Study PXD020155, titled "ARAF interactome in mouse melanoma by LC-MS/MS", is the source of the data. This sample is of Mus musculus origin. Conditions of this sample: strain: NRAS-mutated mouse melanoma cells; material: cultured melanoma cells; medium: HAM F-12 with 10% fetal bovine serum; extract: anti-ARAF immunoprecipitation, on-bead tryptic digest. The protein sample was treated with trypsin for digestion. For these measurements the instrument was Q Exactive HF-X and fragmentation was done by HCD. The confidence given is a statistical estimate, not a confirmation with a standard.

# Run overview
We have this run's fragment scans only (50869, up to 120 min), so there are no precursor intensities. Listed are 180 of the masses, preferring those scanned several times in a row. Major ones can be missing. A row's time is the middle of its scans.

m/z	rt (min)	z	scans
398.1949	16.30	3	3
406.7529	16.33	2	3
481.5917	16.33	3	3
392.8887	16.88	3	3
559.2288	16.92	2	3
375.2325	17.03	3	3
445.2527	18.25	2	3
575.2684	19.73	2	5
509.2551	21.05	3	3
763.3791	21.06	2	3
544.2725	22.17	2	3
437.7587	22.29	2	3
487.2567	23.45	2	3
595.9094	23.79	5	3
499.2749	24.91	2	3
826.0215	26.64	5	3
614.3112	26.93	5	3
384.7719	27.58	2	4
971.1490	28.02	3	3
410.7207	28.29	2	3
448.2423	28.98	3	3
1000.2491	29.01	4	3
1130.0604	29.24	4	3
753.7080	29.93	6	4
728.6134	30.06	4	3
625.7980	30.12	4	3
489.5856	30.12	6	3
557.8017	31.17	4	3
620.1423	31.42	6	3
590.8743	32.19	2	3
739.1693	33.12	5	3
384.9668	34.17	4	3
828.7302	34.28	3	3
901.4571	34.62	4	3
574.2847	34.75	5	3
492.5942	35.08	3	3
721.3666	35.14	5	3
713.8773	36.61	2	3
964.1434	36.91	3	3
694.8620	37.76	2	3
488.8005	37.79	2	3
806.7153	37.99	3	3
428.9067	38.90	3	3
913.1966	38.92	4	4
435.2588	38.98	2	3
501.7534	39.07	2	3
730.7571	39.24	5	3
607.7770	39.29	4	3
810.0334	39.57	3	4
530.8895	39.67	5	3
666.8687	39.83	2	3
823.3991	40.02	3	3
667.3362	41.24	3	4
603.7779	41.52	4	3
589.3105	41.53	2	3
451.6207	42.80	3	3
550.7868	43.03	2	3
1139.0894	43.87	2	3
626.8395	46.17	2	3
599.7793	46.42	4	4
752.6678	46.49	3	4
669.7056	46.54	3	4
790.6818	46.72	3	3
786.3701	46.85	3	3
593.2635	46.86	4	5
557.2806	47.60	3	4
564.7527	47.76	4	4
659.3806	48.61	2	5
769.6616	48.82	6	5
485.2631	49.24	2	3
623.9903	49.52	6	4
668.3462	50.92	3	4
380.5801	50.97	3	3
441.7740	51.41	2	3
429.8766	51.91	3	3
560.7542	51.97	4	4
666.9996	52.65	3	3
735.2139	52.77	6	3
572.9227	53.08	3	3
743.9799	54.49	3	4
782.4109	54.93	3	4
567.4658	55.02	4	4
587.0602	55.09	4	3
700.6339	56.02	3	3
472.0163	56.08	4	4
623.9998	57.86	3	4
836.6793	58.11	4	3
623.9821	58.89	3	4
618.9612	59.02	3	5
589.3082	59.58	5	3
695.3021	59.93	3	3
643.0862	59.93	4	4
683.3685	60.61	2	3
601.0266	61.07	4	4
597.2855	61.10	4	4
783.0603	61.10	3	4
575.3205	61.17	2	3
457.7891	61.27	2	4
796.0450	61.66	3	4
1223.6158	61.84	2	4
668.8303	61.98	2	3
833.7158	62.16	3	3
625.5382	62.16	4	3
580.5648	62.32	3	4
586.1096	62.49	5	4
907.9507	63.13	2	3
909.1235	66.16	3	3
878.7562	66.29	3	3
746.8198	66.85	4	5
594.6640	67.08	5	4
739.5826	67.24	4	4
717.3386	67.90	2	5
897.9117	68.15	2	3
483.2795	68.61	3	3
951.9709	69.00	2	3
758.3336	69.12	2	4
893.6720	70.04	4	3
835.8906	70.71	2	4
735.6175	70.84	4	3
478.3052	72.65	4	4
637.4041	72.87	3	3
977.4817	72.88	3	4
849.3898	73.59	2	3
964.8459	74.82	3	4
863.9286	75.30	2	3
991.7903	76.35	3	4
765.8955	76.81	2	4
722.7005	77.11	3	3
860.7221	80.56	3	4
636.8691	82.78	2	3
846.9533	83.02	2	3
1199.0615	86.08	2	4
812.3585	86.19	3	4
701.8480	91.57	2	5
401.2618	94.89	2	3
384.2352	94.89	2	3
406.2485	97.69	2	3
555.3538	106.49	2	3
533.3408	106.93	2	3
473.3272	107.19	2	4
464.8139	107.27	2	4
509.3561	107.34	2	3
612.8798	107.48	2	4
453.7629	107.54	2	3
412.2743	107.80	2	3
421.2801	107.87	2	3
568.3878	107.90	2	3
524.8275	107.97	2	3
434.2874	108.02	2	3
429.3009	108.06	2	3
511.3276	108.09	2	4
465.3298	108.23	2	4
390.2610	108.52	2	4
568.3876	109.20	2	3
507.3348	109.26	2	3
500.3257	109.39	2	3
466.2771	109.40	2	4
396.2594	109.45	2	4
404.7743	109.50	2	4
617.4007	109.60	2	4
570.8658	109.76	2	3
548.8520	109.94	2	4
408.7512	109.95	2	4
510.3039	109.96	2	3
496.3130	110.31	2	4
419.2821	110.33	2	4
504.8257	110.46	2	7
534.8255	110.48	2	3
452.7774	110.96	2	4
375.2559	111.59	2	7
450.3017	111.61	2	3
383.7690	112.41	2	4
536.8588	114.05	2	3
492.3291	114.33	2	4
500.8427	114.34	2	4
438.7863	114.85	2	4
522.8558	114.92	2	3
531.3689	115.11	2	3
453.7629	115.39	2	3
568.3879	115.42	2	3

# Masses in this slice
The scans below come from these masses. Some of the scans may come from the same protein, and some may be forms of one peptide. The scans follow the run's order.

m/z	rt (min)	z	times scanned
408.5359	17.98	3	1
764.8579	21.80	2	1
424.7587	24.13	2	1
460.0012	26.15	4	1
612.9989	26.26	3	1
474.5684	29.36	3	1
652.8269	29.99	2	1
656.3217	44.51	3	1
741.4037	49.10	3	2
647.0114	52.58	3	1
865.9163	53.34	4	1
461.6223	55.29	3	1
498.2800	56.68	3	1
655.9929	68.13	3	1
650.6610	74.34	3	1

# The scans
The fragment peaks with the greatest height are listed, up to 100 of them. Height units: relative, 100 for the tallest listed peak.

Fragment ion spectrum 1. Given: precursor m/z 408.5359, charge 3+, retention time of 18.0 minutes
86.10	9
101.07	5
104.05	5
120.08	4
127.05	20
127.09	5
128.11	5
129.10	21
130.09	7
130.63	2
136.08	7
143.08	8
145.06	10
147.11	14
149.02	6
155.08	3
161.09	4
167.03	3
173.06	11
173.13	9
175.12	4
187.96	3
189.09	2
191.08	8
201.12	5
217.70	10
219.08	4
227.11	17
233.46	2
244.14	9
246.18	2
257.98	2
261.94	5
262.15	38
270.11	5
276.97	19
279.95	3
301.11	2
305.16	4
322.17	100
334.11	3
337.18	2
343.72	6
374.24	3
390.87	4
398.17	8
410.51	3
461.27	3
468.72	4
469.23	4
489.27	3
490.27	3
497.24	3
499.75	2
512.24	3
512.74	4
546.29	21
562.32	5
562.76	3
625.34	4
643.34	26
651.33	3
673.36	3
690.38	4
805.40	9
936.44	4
Assignment: VTSMDQTAKDK 90%
Protein: TEA domain family member 1 (Tead1, F6QIG2)
Peak labels: 101.07 Imm-Q, 104.05 Imm-M, 129.10 y1-H2O, 130.09 y1-NH3, 147.11 y1, 173.13 a2, 201.12 b2, 337.18 y6-NH3(2+), 461.27 y4, 468.72 y8(2+), 512.24 y9(2+), 512.74 y9(2+)+i, 562.32 y5, 562.76 y10(2+), 673.36 y6-NH3, 690.38 y6, 805.40 y7, 936.44 y8

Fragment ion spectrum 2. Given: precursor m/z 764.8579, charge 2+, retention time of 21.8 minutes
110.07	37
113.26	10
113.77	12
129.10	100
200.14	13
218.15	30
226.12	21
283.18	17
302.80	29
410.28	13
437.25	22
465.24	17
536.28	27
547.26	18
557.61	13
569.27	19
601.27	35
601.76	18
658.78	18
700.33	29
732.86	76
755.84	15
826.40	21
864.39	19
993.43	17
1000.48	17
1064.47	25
Assignment: VLDHAEENNAAM[Oxidation]AK 99%
Protein: Uracil phosphoribosyltransferase homolog (Uprt, B1AVZ0)
Peak labels: 110.07 Imm-H, 129.10 y1-H2O, 218.15 y2, 437.25 a4, 465.24 b4, 536.28 b5, 547.26 b10(2+), 569.27 y11-CH4SO(2+), 601.27 y11(2+), 658.78 y12(2+), 732.86 precursor-CH4SO(2+), 755.84 precursor-H2O(2+), 864.39 y8, 993.43 y9, 1000.48 y10-CH4SO, 1064.47 y10

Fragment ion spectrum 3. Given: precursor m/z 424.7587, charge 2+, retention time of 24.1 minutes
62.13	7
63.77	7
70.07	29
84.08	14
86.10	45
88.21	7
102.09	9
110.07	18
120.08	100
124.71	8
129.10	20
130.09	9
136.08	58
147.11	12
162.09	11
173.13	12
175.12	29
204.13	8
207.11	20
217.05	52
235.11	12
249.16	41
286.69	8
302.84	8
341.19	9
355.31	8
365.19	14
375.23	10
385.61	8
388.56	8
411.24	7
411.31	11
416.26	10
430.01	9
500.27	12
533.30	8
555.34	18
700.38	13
Assignment: unidentified

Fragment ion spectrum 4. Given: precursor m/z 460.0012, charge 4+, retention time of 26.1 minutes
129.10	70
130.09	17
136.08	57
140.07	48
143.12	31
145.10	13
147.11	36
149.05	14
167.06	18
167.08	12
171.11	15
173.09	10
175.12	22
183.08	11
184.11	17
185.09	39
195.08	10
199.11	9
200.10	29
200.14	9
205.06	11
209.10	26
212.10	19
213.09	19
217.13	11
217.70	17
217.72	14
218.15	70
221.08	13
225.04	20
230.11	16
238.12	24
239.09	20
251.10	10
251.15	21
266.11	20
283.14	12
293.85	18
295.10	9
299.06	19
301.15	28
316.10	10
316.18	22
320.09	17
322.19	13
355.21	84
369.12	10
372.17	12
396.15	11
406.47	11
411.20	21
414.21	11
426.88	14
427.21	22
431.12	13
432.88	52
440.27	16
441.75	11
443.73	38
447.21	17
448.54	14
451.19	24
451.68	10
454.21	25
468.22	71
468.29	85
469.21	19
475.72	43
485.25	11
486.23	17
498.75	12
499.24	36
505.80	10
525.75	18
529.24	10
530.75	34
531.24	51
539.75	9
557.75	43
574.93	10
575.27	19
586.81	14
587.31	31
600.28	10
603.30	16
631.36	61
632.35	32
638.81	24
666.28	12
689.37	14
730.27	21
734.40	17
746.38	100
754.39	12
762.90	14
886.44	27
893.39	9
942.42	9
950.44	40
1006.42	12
Assignment: KSPFNGPTEPRPPTRR 90%
Protein: Transcription factor p65 (Rela, Q04207)
Peak labels: 175.12 y1, 199.11 b2-NH3, 293.85 y7(3+), 440.27 y7(2+), 632.35 y11(2+), 689.37 y12(2+), 754.39 y13-NH3(2+), 762.90 y13(2+)
Likely co-fragmented peptide: QTAQGM[Oxidation]DYLHAK [z=3] - 147.11 y1, 218.15 y2, 230.11 b2, 301.15 b3, 355.21 y3, 468.29 y4, 631.36 y5, 746.38 y6, 950.44 y8

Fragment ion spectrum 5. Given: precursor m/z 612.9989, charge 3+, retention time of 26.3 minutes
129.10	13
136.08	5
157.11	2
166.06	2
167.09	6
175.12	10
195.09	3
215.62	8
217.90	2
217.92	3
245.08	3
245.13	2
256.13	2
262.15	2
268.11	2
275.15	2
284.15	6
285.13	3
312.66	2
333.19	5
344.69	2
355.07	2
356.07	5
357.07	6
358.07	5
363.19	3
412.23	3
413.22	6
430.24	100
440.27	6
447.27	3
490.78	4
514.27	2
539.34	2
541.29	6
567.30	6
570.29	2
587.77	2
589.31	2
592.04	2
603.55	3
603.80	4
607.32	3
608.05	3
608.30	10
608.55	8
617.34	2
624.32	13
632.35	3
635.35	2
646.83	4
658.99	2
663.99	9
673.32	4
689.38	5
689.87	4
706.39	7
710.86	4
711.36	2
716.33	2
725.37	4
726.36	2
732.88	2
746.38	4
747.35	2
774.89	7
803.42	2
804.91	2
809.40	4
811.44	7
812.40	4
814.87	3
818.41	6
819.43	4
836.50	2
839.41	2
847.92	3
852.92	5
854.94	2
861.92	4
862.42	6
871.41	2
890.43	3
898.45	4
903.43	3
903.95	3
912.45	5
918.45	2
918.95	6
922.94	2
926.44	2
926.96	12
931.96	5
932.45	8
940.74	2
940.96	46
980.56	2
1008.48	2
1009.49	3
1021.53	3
Same neutral mass as scan 4, in a different charge state and at about the same time. The peaks in common include scan 4's y1, y7(2+), y11(2+) and y12(2+).
Assignment: KSPFNGPTEPRPPTRR 90%
Protein: Transcription factor p65 (Rela, Q04207)
Peak labels: 157.11 y1-H2O, 175.12 y1, 440.27 y7(2+), 541.29 y14(3+), 607.32 precursor-NH3(3+), 632.35 y11(2+), 689.38 y12(2+), 711.36 b7-NH3, 811.44 y14(2+), 812.40 b8-NH3, 854.94 y15(2+)
Likely co-fragmented peptide: RIYTTALSDRDQAGSSTGHPASR [z=4] - 262.15 y2, 333.19 y3, 430.24 y4, 567.30 y5, 624.32 y6, 635.35 b5, 706.39 b6, 725.37 y7, 1021.53 b9

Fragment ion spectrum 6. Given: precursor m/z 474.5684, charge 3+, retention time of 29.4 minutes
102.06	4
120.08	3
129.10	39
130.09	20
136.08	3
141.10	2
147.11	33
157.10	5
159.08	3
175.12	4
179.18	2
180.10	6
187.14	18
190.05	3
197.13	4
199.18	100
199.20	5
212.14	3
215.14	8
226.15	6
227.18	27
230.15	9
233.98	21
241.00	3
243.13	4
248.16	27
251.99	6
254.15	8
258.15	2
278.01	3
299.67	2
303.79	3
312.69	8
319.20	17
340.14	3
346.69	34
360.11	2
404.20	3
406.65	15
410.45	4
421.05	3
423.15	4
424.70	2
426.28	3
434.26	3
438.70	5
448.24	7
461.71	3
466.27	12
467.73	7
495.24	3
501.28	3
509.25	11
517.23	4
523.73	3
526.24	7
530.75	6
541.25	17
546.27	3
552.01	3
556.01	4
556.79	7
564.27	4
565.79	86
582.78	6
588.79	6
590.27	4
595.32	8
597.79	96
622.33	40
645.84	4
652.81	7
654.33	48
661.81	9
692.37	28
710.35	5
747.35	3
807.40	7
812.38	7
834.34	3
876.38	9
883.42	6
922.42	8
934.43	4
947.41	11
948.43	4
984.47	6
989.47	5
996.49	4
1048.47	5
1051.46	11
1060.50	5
Assignment: VGTIEDDPEYRK 99%
Protein: UPF3 regulator of nonsense transcripts homolog B (yeast) (Upf3b, Q3ULL6)
Peak labels: 102.06 Imm-E, 129.10 a2, 130.09 y1-NH3, 136.08 Imm-Y, 147.11 y1, 157.10 b2, 230.15 a3, 258.15 b3, 346.69 y5(2+), 360.11 internal-EDD, 404.20 y6(2+), 461.71 y7(2+), 466.27 y3, 517.23 y8-H2O(2+), 526.24 y8(2+), 546.27 internal-PEYR, 582.78 y9(2+), 595.32 y4, 652.81 y11-H2O(2+), 661.81 y11(2+), 692.37 y5, 807.40 y6, 922.42 y7, 1051.46 y8

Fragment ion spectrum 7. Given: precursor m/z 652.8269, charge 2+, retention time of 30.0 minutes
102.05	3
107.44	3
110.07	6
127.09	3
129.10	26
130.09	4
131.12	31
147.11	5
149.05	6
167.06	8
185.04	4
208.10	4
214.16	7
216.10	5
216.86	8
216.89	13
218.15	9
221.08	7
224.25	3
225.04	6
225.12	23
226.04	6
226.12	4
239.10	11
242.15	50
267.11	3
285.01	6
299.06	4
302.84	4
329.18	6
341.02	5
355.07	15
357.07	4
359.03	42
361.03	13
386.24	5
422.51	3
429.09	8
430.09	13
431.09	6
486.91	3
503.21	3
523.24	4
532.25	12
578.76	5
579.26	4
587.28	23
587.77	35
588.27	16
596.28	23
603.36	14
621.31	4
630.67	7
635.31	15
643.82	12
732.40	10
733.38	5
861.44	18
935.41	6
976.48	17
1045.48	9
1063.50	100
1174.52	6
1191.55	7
Assignment: IQSDEETQRAK 99%
Protein: Uracil phosphoribosyltransferase homolog (Uprt, B1AVZ0)
Peak labels: 102.05 Imm-E, 129.10 y1-H2O, 130.09 y1-NH3, 147.11 y1, 214.16 a2, 216.10 internal-QS, 218.15 y2, 225.12 b2-NH3, 242.15 b2, 329.18 b3, 532.25 y9(2+), 587.28 y10-H2O(2+), 587.77 y10-NH3(2+), 596.28 y10(2+), 603.36 y5, 643.82 precursor-H2O(2+), 732.40 y6, 861.44 y7, 976.48 y8, 1045.48 y9-H2O, 1063.50 y9, 1191.55 y10

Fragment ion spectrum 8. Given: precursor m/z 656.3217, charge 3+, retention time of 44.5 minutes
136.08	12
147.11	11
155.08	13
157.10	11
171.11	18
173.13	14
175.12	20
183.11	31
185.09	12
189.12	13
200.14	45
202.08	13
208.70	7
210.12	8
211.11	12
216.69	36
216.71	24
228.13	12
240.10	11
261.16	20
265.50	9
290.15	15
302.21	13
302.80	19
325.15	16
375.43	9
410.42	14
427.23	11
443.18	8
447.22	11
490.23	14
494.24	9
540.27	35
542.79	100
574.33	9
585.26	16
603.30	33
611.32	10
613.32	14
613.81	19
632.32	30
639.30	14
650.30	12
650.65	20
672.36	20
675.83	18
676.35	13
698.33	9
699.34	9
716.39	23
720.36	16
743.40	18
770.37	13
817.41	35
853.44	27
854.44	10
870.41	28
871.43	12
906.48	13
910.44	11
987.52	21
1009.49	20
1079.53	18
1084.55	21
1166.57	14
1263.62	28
Assignment: QVNSTSSPSPEHLLAEDR 99%
Protein: Uracil phosphoribosyltransferase homolog (Uprt, B1AVZ0)
Peak labels: 175.12 y1, 200.14 a2, 210.12 b2-H2O, 211.11 b2-NH3, 228.13 b2, 290.15 y2, 325.15 b3-NH3, 427.23 y7(2+), 490.23 y4, 540.27 y9(2+), 603.30 y5, 632.32 y11(2+), 650.30 precursor-H2O(3+), 650.65 precursor-NH3(3+), 675.83 y12(2+), 716.39 y6, 853.44 y7, 870.41 y16(2+), 1079.53 y9, 1166.57 y10, 1263.62 y11

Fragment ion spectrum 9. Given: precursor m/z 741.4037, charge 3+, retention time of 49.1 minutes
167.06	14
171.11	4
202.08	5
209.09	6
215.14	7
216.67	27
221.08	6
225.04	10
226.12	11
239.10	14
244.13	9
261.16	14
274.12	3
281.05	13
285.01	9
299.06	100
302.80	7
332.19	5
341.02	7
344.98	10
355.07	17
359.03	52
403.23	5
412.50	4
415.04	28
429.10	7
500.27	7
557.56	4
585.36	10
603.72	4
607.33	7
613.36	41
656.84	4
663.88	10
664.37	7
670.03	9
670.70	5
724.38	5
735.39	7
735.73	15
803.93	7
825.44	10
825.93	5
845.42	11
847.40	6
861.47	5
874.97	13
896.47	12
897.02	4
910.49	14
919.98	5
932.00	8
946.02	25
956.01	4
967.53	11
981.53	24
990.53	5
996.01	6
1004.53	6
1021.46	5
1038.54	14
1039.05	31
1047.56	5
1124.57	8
Assignment: LTPQGQRDLDRIAGQVAAANK 99%
Protein: Small ribosomal subunit protein eS19 (Rps19, Q9CZX8)
Peak labels: 215.14 b2, 244.13 y2-NH3, 261.16 y2, 332.19 y3, 403.23 y4, 607.33 y12(2+), 663.88 y13(2+), 670.03 y19(3+), 724.38 b13-NH3(2+), 735.39 precursor-H2O(3+), 735.73 precursor-NH3(3+), 825.44 b15(2+), 874.97 b16(2+), 896.47 b8, 910.49 b17(2+), 946.02 b18(2+), 956.01 y18(2+), 981.53 b19(2+), 996.01 y19-NH3(2+), 1004.53 y19(2+), 1038.54 b20(2+), 1039.05 b20(2+)+i, 1124.57 b10

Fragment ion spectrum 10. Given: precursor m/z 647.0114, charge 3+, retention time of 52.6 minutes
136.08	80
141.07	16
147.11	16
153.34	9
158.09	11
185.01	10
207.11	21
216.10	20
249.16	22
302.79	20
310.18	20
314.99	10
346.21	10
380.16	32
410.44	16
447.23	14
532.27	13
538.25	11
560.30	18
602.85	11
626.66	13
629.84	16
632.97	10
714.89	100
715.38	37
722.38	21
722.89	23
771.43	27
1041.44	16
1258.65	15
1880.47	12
Assignment: FSYIGLSQNNLRVHYK 90%
Protein: Ran-binding protein 9 (Ranbp9, P69566)
Peak labels: 136.08 Imm-Y, 147.11 y1, 207.11 a2, 216.10 internal-SQ, 310.18 y2, 380.16 b3-H2O, 447.23 y3, 629.84 y10(2+), 714.89 y12(2+), 771.43 y13(2+), 1258.65 y10

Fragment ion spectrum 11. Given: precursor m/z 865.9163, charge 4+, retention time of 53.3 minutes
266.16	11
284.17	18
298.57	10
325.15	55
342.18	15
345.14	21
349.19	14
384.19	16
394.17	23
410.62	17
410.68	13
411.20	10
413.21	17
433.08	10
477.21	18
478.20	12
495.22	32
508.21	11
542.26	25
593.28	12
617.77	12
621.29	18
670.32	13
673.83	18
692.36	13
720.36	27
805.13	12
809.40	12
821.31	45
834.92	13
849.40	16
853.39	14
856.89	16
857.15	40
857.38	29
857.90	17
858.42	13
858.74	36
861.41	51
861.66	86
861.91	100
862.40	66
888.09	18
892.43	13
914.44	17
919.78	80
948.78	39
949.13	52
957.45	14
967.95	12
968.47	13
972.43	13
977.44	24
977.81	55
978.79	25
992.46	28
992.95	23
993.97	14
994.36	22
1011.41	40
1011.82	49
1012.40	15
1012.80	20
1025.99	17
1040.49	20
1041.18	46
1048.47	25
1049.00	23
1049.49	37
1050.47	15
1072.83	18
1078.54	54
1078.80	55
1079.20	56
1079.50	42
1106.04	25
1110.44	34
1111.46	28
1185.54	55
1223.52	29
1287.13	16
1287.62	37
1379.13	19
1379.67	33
Assignment: QVNSTSSPSPEHLLAEDRVLDHAEENNAAMAK 90%
Protein: Uracil phosphoribosyltransferase homolog (Uprt, B1AVZ0)
Peak labels: 325.15 b3-NH3, 342.18 b3, 349.19 y3, 411.20 b4-H2O, 593.28 y11(2+), 617.77 b12-NH3(2+), 673.83 b13-H2O(2+), 834.92 y15(2+), 858.42 y23(3+), 858.74 y23(3+)+i, 861.41 precursor-H2O(4+), 861.66 precursor-NH3(4+), 861.91 precursor-NH3(4+)+i, 892.43 y16(2+), 919.78 y25(3+), 948.78 y26(3+), 977.44 y9, 977.81 y27(3+), 992.46 y18(2+), 1040.49 y29(3+), 1048.47 y10, 1049.00 y19(2+), 1049.49 y19(2+)+i, 1185.54 y11, 1287.13 y23(2+)

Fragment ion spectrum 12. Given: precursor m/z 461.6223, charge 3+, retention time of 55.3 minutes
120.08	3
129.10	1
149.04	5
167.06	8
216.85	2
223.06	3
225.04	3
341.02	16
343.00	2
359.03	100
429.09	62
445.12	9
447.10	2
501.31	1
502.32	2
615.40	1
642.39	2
Assignment: VPYRVVGLVVGPK 60%; or something else 40%
Protein: RNA-binding E3 ubiquitin-protein ligase MEX3C (Mex3c, Q05A36) (or a close relative), if the peptide is right
Peak labels: 129.10 y1-H2O, 642.39 y12(2+)

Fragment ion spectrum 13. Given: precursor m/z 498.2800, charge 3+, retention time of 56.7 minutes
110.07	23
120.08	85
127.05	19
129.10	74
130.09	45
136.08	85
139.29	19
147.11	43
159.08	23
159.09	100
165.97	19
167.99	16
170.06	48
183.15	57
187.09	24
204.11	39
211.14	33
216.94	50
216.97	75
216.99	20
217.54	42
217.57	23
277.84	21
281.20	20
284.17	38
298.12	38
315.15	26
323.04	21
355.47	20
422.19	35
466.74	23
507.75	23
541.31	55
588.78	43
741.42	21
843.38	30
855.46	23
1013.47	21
Assignment: WQPLLNTVTGVHK 99%
Protein: E3 ubiquitin-protein ligase HERC2 (Herc2, Q4U2R1)
Peak labels: 110.07 Imm-H, 129.10 y1-H2O, 130.09 y1-NH3, 147.11 y1, 159.09 Imm-W, 284.17 y2, 298.12 b2-NH3, 315.15 b2, 541.31 y5, 741.42 y7, 855.46 y8

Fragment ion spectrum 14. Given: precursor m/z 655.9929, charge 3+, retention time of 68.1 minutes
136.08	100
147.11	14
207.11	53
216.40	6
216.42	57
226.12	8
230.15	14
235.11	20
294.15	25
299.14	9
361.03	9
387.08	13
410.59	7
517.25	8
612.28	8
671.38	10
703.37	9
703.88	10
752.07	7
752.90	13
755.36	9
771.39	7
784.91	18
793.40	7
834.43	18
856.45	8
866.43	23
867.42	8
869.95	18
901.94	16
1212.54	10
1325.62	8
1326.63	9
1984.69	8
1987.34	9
Assignment: YAYYDTERIGVDLIM[Oxidation]K 90%
Protein: Eukaryotic translation initiation factor 3 subunit F (Eif3f, Q9DCH4)
Peak labels: 136.08 Imm-Y, 147.11 y1, 207.11 a2, 230.15 y2-CH4SO, 235.11 b2, 294.15 y2, 703.37 y12(2+), 752.90 y13-CH4SO(2+), 784.91 y13(2+), 834.43 y14-CH4SO(2+), 866.43 y14(2+), 869.95 y15-CH4SO(2+), 901.94 y15(2+)

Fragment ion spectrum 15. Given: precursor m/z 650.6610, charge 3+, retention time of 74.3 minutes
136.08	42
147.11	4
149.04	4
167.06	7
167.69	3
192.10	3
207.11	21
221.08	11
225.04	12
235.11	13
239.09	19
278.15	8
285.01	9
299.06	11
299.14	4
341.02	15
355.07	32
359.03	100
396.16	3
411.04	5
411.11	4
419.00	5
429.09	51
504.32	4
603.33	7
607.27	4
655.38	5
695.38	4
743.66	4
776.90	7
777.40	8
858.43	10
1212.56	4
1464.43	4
Compared with scan 14, the neutral mass is about 16.00 Da lighter. Recurring here: scan 14's b2 and y1. Moved by the same mass, divided by the ion's charge: scan 14's y2 to 278.15, y12(2+) to 695.38, y13(2+) to 776.90, y14(2+) to 858.43.
Assignment: YAYYDTERIGVDLIMK 90%
Protein: Eukaryotic translation initiation factor 3 subunit F (Eif3f, Q9DCH4)
Peak labels: 136.08 Imm-Y, 147.11 y1, 207.11 a2, 235.11 b2, 278.15 y2, 504.32 y4, 695.38 y12(2+), 776.90 y13(2+), 858.43 y14(2+)

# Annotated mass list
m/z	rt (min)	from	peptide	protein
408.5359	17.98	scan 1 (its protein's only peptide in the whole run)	VTSMDQTAKDK	Tead1 (rests on one peptide)
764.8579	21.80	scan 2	VLDHAEENNAAM[Oxidation]AK	Uprt
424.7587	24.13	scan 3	unknown	-
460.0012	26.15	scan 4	KSPFNGPTEPRPPTRR	Rela
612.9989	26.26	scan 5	KSPFNGPTEPRPPTRR	Rela
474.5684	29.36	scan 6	VGTIEDDPEYRK	Upf3b
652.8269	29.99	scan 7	IQSDEETQRAK	Uprt
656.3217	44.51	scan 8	QVNSTSSPSPEHLLAEDR	Uprt
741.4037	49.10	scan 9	LTPQGQRDLDRIAGQVAAANK	Rps19
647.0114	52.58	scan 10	FSYIGLSQNNLRVHYK	Ranbp9
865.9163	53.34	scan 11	QVNSTSSPSPEHLLAEDRVLDHAEENNAAMAK	Uprt
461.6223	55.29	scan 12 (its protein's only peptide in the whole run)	VPYRVVGLVVGPK (uncertain)	Mex3c (or a close relative), if the peptide is right (rests on one peptide)
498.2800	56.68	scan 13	WQPLLNTVTGVHK	Herc2
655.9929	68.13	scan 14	YAYYDTERIGVDLIM[Oxidation]K	Eif3f
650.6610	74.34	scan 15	YAYYDTERIGVDLIMK	Eif3f

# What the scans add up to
- Scans 2, 7, 8 and 11: 4 peptides of Uracil phosphoribosyltransferase homolog (Uprt, B1AVZ0). These scans cover residues 17-48 and 210-220 of its 310 residues.